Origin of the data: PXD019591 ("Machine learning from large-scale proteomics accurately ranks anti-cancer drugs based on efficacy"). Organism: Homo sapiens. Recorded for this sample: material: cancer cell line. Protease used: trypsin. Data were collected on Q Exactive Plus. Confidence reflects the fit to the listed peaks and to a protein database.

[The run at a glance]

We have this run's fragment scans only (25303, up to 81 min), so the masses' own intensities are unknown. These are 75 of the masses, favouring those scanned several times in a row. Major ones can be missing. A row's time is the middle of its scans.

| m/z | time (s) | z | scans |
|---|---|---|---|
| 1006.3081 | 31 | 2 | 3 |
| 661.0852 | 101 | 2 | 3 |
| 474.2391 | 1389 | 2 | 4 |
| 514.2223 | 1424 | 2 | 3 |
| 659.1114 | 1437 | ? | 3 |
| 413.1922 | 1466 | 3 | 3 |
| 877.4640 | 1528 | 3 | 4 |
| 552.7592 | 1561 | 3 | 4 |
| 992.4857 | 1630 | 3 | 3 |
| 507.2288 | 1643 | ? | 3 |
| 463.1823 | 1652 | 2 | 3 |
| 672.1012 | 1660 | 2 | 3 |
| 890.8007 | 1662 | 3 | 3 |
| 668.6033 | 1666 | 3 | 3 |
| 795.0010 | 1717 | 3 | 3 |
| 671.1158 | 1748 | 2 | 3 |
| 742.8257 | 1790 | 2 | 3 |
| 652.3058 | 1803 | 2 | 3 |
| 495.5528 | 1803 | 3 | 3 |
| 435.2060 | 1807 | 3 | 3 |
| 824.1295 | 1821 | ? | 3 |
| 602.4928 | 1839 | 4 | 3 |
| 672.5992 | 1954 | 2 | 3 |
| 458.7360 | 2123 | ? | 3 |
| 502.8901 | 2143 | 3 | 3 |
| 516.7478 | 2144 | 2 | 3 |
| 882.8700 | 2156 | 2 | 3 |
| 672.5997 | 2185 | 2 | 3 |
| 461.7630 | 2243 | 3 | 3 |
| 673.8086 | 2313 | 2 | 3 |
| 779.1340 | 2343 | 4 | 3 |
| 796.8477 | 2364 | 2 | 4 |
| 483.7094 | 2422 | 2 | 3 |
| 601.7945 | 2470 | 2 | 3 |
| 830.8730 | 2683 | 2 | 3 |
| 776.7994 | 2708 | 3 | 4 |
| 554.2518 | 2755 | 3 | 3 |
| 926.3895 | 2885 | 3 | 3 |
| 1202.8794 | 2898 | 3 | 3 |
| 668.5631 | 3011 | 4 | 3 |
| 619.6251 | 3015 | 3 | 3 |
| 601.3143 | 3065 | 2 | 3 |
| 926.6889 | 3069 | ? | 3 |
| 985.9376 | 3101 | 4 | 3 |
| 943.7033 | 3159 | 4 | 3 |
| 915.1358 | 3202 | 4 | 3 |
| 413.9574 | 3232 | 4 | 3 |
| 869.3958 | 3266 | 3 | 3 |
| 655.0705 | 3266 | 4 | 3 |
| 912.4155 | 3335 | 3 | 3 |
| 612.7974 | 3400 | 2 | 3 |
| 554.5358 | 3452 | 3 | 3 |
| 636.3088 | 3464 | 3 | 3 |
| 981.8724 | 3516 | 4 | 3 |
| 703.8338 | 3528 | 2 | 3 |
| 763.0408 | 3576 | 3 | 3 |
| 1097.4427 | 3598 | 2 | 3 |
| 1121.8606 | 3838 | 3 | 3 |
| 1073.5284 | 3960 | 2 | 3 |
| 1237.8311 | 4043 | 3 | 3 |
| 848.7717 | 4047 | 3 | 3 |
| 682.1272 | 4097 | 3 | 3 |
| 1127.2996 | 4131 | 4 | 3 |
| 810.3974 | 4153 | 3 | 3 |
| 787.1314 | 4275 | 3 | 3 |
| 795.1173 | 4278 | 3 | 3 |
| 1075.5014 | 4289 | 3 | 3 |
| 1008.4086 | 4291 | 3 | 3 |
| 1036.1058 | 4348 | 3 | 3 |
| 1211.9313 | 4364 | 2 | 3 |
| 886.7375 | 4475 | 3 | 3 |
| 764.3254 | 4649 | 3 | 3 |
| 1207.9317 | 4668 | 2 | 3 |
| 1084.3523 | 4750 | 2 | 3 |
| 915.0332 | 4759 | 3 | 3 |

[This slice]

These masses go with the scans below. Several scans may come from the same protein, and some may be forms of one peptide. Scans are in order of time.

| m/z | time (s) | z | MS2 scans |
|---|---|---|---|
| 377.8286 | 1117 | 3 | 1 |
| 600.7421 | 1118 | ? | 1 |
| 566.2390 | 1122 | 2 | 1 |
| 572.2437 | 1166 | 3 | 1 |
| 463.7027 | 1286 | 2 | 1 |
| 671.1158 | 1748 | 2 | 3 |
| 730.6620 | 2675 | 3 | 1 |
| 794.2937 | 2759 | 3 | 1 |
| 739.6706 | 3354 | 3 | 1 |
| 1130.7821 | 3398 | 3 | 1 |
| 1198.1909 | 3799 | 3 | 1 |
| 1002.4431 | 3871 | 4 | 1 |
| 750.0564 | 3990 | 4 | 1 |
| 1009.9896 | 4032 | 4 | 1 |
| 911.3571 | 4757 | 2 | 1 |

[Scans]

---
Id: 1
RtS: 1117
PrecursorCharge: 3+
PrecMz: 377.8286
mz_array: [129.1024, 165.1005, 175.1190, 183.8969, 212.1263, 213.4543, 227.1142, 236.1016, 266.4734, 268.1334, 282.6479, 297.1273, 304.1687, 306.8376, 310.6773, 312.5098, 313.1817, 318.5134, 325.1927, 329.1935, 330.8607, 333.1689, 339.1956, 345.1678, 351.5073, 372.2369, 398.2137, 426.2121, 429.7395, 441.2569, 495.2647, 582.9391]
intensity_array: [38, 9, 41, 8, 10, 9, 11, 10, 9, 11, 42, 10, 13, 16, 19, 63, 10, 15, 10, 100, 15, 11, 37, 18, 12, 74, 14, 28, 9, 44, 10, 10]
Best match: SRKS[+79.9663]PS[+79.9663]PGR [0.95]
Fragment assignments: 175.12 y1 | 329.19 y3 | 165.10 y3 2+ | 297.13 y5 2+ | 372.24 b3 | 398.21 y4-H3PO4 | 495.26 y5-H3PO4 | 227.11 b2-NH3 | 441.26 b4-H3PO4 | 345.17 precursor-H3PO4 3+

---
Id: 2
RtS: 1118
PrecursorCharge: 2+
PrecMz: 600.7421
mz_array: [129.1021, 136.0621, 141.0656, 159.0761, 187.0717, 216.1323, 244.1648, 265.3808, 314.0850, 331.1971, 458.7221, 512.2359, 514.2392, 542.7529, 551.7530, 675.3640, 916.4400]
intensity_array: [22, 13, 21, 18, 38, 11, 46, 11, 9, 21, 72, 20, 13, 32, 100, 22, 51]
Best match: GEGS[+79.9663]DSKESPK [0.85]; none of these [0.15]
Fragment assignments: 244.16 y2 | 331.20 y3 | 675.36 y6 | 187.07 b2 | 129.10 y1-H2O | 916.44 y9-H3PO4 | 458.72 y9-H3PO4 2+ | 159.08 a2 | 551.75 precursor-H3PO4 2+ | 216.13 internal-SK

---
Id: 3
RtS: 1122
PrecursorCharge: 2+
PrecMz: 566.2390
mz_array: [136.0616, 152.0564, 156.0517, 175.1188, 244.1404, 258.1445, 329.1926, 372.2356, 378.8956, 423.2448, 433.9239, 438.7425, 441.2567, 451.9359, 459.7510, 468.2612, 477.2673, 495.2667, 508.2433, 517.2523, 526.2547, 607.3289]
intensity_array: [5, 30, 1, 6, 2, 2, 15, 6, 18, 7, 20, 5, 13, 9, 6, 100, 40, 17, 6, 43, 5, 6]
The same neutral mass as scan 1, in a different charge state and at about the same time. Shared peaks include that scan's b3, y1 and y3.
Best match: SRKS[+79.9663]PS[+79.9663]PGR [0.98]
Fragment assignments: 175.12 y1 | 329.19 y3 | 244.14 b2 | 372.24 b3 | 495.27 y5-H3PO4 | 441.26 b4-H3PO4 | 517.25 precursor-H3PO4 2+

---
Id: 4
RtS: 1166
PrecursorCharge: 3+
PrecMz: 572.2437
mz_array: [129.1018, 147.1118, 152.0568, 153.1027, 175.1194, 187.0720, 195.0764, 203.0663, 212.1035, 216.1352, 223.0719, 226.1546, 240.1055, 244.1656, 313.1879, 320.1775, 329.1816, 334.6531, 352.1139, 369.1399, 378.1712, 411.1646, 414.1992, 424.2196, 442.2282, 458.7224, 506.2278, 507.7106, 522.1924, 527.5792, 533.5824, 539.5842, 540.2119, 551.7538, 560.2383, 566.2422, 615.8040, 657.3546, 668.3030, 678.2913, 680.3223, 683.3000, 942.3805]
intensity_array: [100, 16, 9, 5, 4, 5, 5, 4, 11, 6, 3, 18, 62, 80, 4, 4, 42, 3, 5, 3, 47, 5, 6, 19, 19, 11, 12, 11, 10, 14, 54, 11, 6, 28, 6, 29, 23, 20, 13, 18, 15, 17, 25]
Best match: EQEKGEGSDSKES[+79.9663]PK [0.99]
Fragment assignments: 147.11 y1 | 244.17 y2 | 411.16 y3 | 540.21 y4 | 668.30 y5 | 334.65 y5 2+ | 378.17 y6 2+ | 507.71 y9 2+ | 129.10 y1-H2O | 226.15 y2-H2O | 313.19 y3-H3PO4 | 442.23 y4-H3PO4 | 522.19 y4-H2O | 657.35 y6-H3PO4 | 329.18 y6-H3PO4 2+ | 458.72 y9-H3PO4 2+ | 551.75 y11-H3PO4 2+ | 615.80 y12-H3PO4 2+ | 680.32 y13-H3PO4 2+ | 369.14 b3-H2O | 683.30 b6-H2O | 942.38 b9-H2O | 539.58 precursor-H3PO4 3+ | 566.24 precursor-H2O 3+ | 187.07 internal-GE | 203.07 internal-SD | 216.14 internal-SK

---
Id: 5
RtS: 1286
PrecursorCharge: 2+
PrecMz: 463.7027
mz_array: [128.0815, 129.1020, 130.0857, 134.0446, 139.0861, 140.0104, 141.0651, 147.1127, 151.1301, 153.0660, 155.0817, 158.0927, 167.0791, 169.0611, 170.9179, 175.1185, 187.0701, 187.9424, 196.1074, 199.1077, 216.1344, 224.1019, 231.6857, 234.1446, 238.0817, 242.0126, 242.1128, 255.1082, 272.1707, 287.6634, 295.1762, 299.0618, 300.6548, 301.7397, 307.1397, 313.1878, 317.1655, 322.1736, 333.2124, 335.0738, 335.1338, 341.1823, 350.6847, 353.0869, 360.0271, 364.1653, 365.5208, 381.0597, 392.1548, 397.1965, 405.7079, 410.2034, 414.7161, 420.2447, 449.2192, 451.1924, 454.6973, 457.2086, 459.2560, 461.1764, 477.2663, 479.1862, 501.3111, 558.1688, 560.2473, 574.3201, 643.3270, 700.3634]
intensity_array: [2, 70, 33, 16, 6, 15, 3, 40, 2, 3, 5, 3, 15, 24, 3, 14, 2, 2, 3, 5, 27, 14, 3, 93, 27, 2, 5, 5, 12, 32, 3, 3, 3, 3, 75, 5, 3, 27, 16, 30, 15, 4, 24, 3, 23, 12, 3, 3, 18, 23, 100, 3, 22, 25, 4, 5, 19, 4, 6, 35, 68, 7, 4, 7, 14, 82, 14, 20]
Best match: QGS[+79.9663]PGSVSK [0.99]
Fragment assignments: 147.11 y1 | 234.14 y2 | 333.21 y3 | 420.24 y4 | 477.27 y5 | 574.32 y6 | 287.66 y6 2+ | 353.09 b3 | 129.10 y1-H2O | 130.09 y1-NH3 | 216.13 y2-H2O | 459.26 y5-H2O | 322.17 y7-H3PO4 2+ | 700.36 y8-H3PO4 | 350.68 y8-H3PO4 2+ | 169.06 b2-NH3 | 255.11 b3-H3PO4 | 335.07 b3-H2O | 158.09 a2 | 414.72 precursor-H3PO4 2+ | 454.70 precursor-H2O 2+ | 155.08 internal-PG | 224.10 internal-PGS-H2O | 242.11 internal-PGS | 341.18 internal-PGSV

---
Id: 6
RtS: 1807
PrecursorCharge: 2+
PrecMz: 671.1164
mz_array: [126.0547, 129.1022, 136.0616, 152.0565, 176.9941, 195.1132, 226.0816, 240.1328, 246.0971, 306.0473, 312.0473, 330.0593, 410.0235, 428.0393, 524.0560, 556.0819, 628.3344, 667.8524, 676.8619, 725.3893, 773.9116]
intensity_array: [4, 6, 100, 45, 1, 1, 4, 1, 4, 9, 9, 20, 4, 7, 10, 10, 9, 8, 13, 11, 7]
Best match: unassigned

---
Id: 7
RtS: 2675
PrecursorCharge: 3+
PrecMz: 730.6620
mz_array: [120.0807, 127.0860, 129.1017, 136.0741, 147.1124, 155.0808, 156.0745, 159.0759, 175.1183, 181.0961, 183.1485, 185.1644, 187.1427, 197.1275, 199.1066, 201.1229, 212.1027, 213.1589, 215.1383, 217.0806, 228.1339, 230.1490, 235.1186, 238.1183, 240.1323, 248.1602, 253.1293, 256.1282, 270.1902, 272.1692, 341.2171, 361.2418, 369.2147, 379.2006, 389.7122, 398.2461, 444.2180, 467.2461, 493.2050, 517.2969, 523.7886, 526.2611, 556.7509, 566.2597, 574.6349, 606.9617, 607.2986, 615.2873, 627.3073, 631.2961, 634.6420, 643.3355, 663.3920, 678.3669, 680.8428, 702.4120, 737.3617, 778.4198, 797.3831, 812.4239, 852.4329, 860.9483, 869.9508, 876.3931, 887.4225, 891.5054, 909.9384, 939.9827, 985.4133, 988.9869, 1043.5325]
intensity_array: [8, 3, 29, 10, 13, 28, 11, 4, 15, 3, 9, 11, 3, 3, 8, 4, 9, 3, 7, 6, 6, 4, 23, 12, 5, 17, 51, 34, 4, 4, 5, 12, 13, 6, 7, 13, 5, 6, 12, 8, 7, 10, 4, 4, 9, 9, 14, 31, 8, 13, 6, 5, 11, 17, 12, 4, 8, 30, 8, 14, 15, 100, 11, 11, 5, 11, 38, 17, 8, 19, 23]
Best match: IRQPS[+79.9663]VDLTDDDQTSSVPH [0.99]
Fragment assignments: 156.07 y1 | 253.13 y2 | 526.26 y5 | 627.31 y6 | 985.41 y9 | 493.21 y9 2+ | 270.19 b2 | 398.25 b3 | 248.16 b4 2+ | 876.39 b7 | 235.12 y2-H2O | 737.36 y7-H2O | 127.09 b2-NH3 2+ | 663.39 b6-H3PO4 | 778.42 b7-H3PO4 | 389.71 b7-H3PO4 2+ | 891.51 b8-H3PO4

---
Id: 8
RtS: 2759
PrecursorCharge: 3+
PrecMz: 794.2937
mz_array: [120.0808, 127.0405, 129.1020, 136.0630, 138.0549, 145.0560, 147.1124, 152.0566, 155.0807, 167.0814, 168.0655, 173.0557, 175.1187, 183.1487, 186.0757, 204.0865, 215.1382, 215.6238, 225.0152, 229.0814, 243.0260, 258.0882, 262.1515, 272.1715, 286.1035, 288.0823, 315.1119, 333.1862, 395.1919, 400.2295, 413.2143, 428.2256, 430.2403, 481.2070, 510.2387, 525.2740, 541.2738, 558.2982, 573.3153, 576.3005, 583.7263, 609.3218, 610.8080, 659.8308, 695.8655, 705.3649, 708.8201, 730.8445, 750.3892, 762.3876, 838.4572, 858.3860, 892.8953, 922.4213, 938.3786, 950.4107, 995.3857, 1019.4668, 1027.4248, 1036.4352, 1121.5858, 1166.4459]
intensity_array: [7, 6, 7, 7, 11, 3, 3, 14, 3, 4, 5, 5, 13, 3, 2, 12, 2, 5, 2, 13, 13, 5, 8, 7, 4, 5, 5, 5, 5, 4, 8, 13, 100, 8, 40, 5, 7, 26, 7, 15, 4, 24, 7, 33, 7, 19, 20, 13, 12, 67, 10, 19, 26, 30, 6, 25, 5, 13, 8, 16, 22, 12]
Best match: [+42.0106]-ADGDS[+79.9663]GS[+79.9663]ERGGGGGPC[+57.0215]GFQPASR [0.99]
Fragment assignments: 175.12 y1 | 262.15 y2 | 333.19 y3 | 430.24 y4 | 215.62 y4 2+ | 558.30 y5 | 705.36 y6 | 762.39 y7 | 922.42 y8 | 1019.47 y9 | 510.24 y9 2+ | 730.84 y15 2+ | 229.08 b2 | 286.10 b3 | 413.21 y4-NH3 | 541.27 y5-NH3 | 858.39 y18-H3PO4 2+ | 155.08 internal-GP | 173.06 internal-DG | 258.09 internal-PC[+57.0215] | 288.08 internal-DGD | 315.11 internal-GPC[+57.0215] | 120.08 imm F

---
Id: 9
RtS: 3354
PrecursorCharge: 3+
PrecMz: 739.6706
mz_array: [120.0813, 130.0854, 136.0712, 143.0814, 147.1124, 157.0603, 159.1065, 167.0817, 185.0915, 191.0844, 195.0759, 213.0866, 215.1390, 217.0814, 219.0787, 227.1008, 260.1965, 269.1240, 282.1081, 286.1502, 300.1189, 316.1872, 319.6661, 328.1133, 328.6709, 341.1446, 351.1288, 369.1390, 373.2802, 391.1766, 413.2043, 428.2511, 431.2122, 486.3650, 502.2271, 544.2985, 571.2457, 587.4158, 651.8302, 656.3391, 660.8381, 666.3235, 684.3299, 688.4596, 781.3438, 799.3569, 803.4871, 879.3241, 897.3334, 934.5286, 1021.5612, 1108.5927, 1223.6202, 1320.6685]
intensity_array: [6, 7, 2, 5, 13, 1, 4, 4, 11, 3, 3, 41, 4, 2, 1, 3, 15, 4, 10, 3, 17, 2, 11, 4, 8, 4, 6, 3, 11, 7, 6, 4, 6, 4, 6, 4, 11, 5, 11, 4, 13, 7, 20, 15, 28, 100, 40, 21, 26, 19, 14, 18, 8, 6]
Best match: ERSES[+79.9663]LDPDSSMDTTLILK [0.90]; ERS[+79.9663]ESLDPDSSMDTTLILK [0.05]
Fragment assignments (first sequence): 147.11 y1 | 260.20 y2 | 373.28 y3 | 486.37 y4 | 587.42 y5 | 688.46 y6 | 803.49 y7 | 934.53 y8 | 1021.56 y9 | 1108.59 y10 | 1223.62 y11 | 1320.67 y12 | 660.84 y12 2+ | 286.15 b2 | 502.23 b4 | 897.33 b7 | 130.09 y1-NH3 | 651.83 y12-H2O 2+ | 269.12 b2-NH3 | 571.25 b5-H3PO4 | 684.33 b6-H3PO4 | 799.36 b7-H3PO4 | 879.32 b7-H2O | 185.09 internal-DP-CO | 191.08 internal-SM-CO | 213.09 internal-DP | 215.14 internal-TL | 217.08 internal-SE | 219.08 internal-SM | 282.11 internal-PDS-H2O | 300.12 internal-PDS | 316.19 internal-TTL | 328.11 internal-DPD | 431.21 internal-DTTL

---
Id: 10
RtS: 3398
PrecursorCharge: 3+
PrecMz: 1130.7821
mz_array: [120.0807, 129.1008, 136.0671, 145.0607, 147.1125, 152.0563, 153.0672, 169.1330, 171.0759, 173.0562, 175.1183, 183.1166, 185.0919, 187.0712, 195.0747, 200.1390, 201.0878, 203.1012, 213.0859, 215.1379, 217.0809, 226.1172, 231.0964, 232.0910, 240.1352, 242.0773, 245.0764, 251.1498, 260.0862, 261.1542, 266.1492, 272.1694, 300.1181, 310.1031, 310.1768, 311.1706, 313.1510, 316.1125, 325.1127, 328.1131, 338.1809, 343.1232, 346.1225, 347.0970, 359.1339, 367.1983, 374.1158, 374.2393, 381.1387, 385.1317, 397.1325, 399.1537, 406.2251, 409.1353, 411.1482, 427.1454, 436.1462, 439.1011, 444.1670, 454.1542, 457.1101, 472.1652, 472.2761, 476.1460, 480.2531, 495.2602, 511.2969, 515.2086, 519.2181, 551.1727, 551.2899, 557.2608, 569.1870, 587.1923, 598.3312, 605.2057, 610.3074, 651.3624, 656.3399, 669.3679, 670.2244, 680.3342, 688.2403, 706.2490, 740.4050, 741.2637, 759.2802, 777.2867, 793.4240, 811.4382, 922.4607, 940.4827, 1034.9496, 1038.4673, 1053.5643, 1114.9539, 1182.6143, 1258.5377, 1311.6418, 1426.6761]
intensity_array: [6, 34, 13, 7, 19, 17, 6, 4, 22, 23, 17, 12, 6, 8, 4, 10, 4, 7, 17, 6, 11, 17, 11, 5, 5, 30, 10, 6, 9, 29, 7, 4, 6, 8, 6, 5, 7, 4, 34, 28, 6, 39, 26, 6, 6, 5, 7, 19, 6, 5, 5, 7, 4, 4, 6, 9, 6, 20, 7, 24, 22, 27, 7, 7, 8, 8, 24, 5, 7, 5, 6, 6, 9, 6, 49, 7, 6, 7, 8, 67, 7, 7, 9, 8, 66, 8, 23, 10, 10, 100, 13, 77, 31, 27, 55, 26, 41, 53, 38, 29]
Best match: DGSTEDTASSLC[+57.0215]GEEDT[+79.9663]EDEELEAAASHLNK [0.95]
Fragment assignments: 147.11 y1 | 261.15 y2 | 374.24 y3 | 511.30 y4 | 598.33 y5 | 669.37 y6 | 740.41 y7 | 811.44 y8 | 406.23 y8 2+ | 940.48 y9 | 1053.56 y10 | 1182.61 y11 | 1311.64 y12 | 656.34 y12 2+ | 1426.68 y13 | 173.06 b2 | 260.09 b3 | 605.21 b6 | 706.25 b7 | 777.29 b8 | 129.10 y1-H2O | 651.36 y6-H2O | 793.42 y8-H2O | 922.46 y9-H2O | 1034.95 y19-H3PO4 2+ | 1114.95 y20-H3PO4 2+ | 1258.54 y23-H3PO4 2+ | 242.08 b3-H2O | 343.12 b4-H2O | 472.17 b5-H2O | 587.19 b6-H2O | 688.24 b7-H2O | 759.28 b8-H2O | 145.06 a2 | 232.09 a3 | 187.07 internal-GE | 201.09 internal-EA | 203.10 internal-TE-CO | 213.09 internal-TE-H2O | 217.08 internal-DT | 231.10 internal-TE | 245.08 internal-ED | 251.15 internal-HL | 316.11 internal-GEE | 328.11 internal-TED-H2O | 338.18 internal-SHL | 346.12 internal-TED | 374.12 internal-EED | 476.15 internal-C[+57.0215]GEE

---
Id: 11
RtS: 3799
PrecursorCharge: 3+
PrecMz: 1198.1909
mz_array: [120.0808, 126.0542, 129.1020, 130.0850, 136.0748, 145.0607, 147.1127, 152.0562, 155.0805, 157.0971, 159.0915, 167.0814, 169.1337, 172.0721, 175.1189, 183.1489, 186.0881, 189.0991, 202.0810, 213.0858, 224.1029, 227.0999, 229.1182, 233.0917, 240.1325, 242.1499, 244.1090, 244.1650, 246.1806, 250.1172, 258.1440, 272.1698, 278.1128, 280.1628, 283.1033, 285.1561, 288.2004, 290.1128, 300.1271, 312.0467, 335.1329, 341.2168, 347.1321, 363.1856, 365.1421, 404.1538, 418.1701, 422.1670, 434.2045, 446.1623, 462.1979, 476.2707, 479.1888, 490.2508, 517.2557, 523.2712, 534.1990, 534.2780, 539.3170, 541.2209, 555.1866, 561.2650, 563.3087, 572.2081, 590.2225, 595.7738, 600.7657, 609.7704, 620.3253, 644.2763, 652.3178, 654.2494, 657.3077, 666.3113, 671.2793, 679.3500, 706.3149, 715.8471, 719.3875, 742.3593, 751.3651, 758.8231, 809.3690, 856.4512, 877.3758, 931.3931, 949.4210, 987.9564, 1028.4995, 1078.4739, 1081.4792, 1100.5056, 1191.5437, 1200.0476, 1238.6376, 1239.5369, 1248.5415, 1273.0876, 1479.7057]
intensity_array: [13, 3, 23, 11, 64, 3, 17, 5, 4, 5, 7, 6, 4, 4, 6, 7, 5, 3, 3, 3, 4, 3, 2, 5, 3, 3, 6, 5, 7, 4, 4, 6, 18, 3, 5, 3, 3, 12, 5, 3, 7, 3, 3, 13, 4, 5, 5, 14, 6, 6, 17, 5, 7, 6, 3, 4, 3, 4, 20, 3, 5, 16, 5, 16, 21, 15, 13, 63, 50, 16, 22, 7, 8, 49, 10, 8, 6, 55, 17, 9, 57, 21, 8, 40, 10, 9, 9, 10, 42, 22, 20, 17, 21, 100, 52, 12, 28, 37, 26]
Best match: GSYNGQVGWFPSNYVTEEGDS[+79.9663]PLGDHVGSLSEK [0.95]
Fragment assignments: 147.11 y1 | 363.19 y3 | 476.27 y4 | 563.31 y5 | 620.33 y6 | 719.39 y7 | 856.45 y8 | 1028.50 y10 | 1238.64 y12 | 145.06 b2 | 422.17 b4 | 479.19 b5 | 706.31 b7 | 949.42 b9 | 129.10 y1-H2O | 130.09 y1-NH3 | 258.14 y2-H2O | 1479.71 y15-H3PO4 | 1200.05 y23-H3PO4 2+ | 290.11 b3-H2O | 404.15 b4-H2O | 590.22 b6-NH3 | 1078.47 b10-H2O | 157.10 internal-VG | 172.07 internal-NG | 186.09 internal-GQ | 202.08 internal-SN | 244.11 internal-GW | 250.12 internal-YN-CO | 278.11 internal-YN | 285.16 internal-GQV | 335.13 internal-YNG | 462.20 internal-PSNY | 561.27 internal-PSNYV | 120.08 imm F | 136.07 imm Y | 159.09 imm W

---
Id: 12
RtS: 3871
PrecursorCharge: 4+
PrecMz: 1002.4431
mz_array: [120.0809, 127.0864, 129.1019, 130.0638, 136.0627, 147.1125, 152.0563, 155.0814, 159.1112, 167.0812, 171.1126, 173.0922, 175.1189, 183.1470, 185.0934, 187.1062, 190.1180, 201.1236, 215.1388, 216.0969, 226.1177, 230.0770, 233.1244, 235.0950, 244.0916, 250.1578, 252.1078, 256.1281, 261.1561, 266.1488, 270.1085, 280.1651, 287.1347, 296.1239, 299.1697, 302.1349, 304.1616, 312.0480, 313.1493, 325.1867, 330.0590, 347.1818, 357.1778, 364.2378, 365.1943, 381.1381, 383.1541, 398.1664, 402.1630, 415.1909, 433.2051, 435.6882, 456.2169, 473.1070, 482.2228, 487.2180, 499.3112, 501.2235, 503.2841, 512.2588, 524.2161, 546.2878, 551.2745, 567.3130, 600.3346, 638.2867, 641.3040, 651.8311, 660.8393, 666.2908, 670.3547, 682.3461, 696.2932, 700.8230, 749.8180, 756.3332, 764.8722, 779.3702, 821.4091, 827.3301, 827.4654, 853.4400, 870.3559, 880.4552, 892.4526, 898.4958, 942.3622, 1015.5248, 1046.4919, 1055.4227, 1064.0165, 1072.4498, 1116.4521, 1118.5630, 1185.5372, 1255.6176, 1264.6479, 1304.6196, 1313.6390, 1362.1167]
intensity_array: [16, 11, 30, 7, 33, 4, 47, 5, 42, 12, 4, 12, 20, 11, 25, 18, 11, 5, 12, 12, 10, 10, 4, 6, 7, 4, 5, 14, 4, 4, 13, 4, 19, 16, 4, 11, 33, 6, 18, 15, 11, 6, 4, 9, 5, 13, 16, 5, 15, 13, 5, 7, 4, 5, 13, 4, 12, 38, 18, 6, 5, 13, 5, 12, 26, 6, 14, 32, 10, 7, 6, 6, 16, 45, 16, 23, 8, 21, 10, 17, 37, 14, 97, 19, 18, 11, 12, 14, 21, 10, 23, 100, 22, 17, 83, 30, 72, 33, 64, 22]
Best match: HNLFEDNMALPS[+79.9663]ESVSSLTDLKPPTGS[+79.9663]NQAS[+79.9663]PARR [0.20]; HNLFEDNMALPSES[+79.9663]VSSLTDLKPPTGS[+79.9663]NQAS[+79.9663]PARR [0.15]; HNLFEDNMALPSESVS[+79.9663]SLTDLKPPTGS[+79.9663]NQAS[+79.9663]PARR [0.10]; HNLFEDNMALPS[+79.9663]ESVSSLTDLKPPT[+79.9663]GSNQAS[+79.9663]PARR [0.10]; none of these [0.45]
Fragment assignments (first sequence): 175.12 y1 | 499.31 y4 | 250.16 y4 2+ | 433.21 y7 2+ | 749.82 y13 2+ | 252.11 b2 | 365.19 b3 | 512.26 b4 | 641.30 b5 | 756.33 b6 | 435.69 b7 2+ | 1072.45 b9 | 1185.54 b10 | 700.82 y13-H3PO4 2+ | 764.87 y14-H3PO4 2+ | 821.41 y15-H3PO4 2+ | 347.18 b3-H2O | 1055.42 b9-NH3 | 256.13 internal-PTG | 120.08 imm F

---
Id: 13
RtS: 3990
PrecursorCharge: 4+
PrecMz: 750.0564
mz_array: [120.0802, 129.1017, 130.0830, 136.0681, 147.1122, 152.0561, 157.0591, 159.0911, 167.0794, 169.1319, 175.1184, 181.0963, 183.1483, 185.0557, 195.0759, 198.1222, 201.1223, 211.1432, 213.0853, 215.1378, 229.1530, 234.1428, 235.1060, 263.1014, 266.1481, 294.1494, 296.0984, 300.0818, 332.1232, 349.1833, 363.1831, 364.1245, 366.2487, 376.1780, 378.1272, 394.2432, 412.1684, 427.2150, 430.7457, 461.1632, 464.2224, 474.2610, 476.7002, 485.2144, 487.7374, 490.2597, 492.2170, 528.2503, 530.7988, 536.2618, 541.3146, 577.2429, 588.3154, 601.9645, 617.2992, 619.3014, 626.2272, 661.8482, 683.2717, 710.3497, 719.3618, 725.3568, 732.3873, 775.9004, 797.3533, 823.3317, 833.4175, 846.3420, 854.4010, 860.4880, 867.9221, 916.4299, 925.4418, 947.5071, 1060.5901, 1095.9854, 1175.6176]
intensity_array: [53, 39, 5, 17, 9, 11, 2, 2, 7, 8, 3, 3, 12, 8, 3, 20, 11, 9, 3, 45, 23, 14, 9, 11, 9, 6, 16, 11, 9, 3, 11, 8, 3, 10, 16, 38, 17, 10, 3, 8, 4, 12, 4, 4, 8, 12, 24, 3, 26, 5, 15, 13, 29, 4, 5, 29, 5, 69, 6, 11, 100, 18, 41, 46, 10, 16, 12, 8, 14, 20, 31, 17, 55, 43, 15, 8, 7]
Best match: KS[+79.9663]PVFS[+79.9663]DEDS[+79.9663]DLDFDISKLEQQSK [0.98]
Fragment assignments: 147.11 y1 | 234.14 y2 | 490.26 y4 | 619.30 y5 | 732.39 y6 | 860.49 y7 | 430.75 y7 2+ | 947.51 y8 | 474.26 y8 2+ | 1060.59 y9 | 530.80 y9 2+ | 1175.62 y10 | 588.32 y10 2+ | 661.85 y11 2+ | 719.36 y12 2+ | 775.90 y13 2+ | 833.42 y14 2+ | 296.10 b2 | 492.22 b4 | 461.16 b7 2+ | 129.10 y1-H2O | 710.35 y12-H2O 2+ | 867.92 y15-H3PO4 2+ | 925.44 y16-H3PO4 2+ | 198.12 b2-H3PO4 | 394.24 b4-H3PO4 | 541.31 b5-H3PO4 | 823.33 b7-H3PO4 | 412.17 b7-H3PO4 2+ | 476.70 b8-H3PO4 2+ | 464.22 a4 | 201.12 internal-IS | 235.11 internal-DF-CO | 263.10 internal-DF | 364.12 internal-S[+79.9663]PV | 378.13 internal-DFD | 120.08 imm F

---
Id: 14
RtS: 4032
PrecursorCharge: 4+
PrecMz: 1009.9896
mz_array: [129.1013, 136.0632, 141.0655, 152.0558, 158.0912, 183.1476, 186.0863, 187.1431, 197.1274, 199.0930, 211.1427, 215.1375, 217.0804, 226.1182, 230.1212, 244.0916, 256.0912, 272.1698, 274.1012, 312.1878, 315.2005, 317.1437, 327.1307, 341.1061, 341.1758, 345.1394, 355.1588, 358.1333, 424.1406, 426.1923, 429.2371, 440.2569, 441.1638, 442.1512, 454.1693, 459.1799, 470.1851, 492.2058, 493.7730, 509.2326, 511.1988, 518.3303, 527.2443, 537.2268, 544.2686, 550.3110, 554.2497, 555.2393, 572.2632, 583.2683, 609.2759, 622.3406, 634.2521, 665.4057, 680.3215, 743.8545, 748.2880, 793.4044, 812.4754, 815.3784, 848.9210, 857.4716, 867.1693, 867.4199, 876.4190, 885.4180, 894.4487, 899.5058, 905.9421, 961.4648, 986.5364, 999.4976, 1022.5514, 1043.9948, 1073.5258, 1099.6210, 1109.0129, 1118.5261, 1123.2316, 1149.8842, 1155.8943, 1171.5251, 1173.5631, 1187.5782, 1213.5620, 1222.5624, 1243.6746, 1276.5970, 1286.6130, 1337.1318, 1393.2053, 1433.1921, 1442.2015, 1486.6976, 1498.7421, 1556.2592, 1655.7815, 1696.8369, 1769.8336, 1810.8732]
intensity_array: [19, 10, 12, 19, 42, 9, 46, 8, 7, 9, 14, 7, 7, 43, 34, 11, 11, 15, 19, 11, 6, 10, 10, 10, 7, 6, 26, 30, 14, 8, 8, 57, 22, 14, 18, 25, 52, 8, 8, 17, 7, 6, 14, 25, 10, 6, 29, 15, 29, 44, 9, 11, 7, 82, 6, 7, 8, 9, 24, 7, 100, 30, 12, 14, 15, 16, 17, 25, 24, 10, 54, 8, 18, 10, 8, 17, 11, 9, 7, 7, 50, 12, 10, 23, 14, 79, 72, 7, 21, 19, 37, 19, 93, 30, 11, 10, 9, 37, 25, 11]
Best match: NAGDTLPQEDLPLTKPEMFENPLY[+79.9663]GSLSSFPKPAPR [0.99]
Fragment assignments: 272.17 y2 | 440.26 y4 | 665.41 y6 | 812.48 y7 | 899.51 y8 | 986.54 y9 | 493.77 y9 2+ | 1099.62 y10 | 550.31 y10 2+ | 1243.67 y12 | 622.34 y12 2+ | 1486.70 y13 | 743.85 y13 2+ | 1696.84 y15 | 848.92 y15 2+ | 1810.87 y16 | 905.94 y16 2+ | 1043.99 y18 2+ | 1222.56 y21 2+ | 815.38 y21 3+ | 1286.61 y22 2+ | 1337.13 y23 2+ | 1442.20 y25 2+ | 1498.74 y26 2+ | 999.50 y26 3+ | 1556.26 y27 2+ | 1155.89 y30 3+ | 186.09 b2 | 358.13 b4 | 459.18 b5 | 572.26 b6 | 961.46 y17-H2O 2+ | 1213.56 y21-H2O 2+ | 1433.19 y25-H2O 2+ | 341.11 b4-NH3 | 442.15 b5-NH3 | 554.25 b6-H2O | 555.24 b6-NH3 | 158.09 a2 | 544.27 a6 | 183.15 internal-LP-CO | 187.14 internal-TL-CO | 197.13 internal-TL-H2O | 211.14 internal-LP | 215.14 internal-TL | 217.08 internal-DT | 226.12 internal-PQ | 244.09 internal-EN | 256.09 internal-GDT-H2O | 274.10 internal-GDT | 312.19 internal-TLP | 345.14 internal-AGDT | 355.16 internal-PQE | 454.17 internal-PLY[+79.9663] | 470.19 internal-PQED | 583.27 internal-PQEDL | 634.25 internal-PEMFE | 680.32 internal-PQEDLP | 748.29 internal-PEMFEN

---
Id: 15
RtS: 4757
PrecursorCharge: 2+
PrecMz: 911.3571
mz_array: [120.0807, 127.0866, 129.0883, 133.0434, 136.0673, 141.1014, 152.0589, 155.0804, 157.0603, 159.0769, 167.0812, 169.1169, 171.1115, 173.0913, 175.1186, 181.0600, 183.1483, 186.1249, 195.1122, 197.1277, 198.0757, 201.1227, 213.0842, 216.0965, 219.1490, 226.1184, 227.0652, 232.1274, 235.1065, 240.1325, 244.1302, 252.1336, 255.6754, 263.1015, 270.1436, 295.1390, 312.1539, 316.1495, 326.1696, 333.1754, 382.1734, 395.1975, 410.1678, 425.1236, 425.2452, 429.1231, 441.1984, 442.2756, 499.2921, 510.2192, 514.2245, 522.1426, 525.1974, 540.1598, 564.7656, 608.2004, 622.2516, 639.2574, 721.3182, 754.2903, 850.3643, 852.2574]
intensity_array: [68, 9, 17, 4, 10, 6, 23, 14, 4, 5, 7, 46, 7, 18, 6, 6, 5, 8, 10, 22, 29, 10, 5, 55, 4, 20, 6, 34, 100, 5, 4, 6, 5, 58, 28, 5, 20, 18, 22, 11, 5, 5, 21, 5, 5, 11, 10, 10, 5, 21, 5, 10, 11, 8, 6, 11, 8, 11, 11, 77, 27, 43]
Best match: DFFDPVES[+79.9663]DEDITNV [0.98]
Fragment assignments: 232.13 y2 | 333.18 y3 | 263.10 b2 | 410.17 b3 | 525.20 b4 | 622.25 b5 | 721.32 b6 | 850.36 b7 | 316.15 y3-NH3 | 235.11 a2 | 382.17 a3 | 312.15 internal-DPV | 326.17 internal-PVE | 441.20 internal-DPVE | 120.08 imm F

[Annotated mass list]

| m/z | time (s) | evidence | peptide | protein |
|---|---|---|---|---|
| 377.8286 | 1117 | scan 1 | SRKS[+79.9663]PS[+79.9663]PGR | CWC22 |
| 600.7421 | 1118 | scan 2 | GEGS[+79.9663]DSKESPK | LARP1 |
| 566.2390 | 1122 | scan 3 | SRKS[+79.9663]PS[+79.9663]PGR | CWC22 |
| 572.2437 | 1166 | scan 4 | EQEKGEGSDSKES[+79.9663]PK | LARP1 |
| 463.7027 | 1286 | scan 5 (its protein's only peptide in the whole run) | QGS[+79.9663]PGSVSK | IGF2BP3 (rests on one peptide) |
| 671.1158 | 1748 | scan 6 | unknown | - |
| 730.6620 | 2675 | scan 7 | IRQPS[+79.9663]VDLTDDDQTSSVPH | CEP170 |
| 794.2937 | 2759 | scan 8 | [+42.0106]-ADGDS[+79.9663]GS[+79.9663]ERGGGGGPC[+57.0215]GFQPASR | PURB |
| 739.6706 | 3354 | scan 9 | ERSES[+79.9663]LDPDSSMDTTLILK (site uncertain) | CEP170 |
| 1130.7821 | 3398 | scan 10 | DGSTEDTASSLC[+57.0215]GEEDT[+79.9663]EDEELEAAASHLNK | BRF1 |
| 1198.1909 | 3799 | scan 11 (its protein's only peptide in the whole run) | GSYNGQVGWFPSNYVTEEGDS[+79.9663]PLGDHVGSLSEK | NCK1 (rests on one peptide) |
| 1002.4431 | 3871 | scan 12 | HNLFEDNMALPS[+79.9663]ESVSSLTDLKPPTGS[+79.9663]NQAS[+79.9663]PARR (only a guess) | NIBAN1, if the peptide is right |
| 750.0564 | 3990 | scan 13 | KS[+79.9663]PVFS[+79.9663]DEDS[+79.9663]DLDFDISKLEQQSK | MPHOSPH10 |
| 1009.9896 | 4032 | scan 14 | NAGDTLPQEDLPLTKPEMFENPLY[+79.9663]GSLSSFPKPAPR | INPP5D |
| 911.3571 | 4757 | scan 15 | DFFDPVES[+79.9663]DEDITNV | MPHOSPH10 |

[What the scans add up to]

- Scans 2 and 4: 2 peptides of La-related protein 1 (LARP1, Q6PKG0). These scans cover residues 208-222 of its 1096 residues.
- Scans 7 and 9: 2 peptides of Centrosomal protein of 170 kDa (CEP170, Q5SW79). These scans cover residues 877-895 and 1015-1033 of its 1584 residues.
- Scans 13 and 15: 2 peptides of U3 small nucleolar ribonucleoprotein protein MPP10 (MPHOSPH10, O00566). These scans cover residues 162-185 and 268-282 of its 681 residues.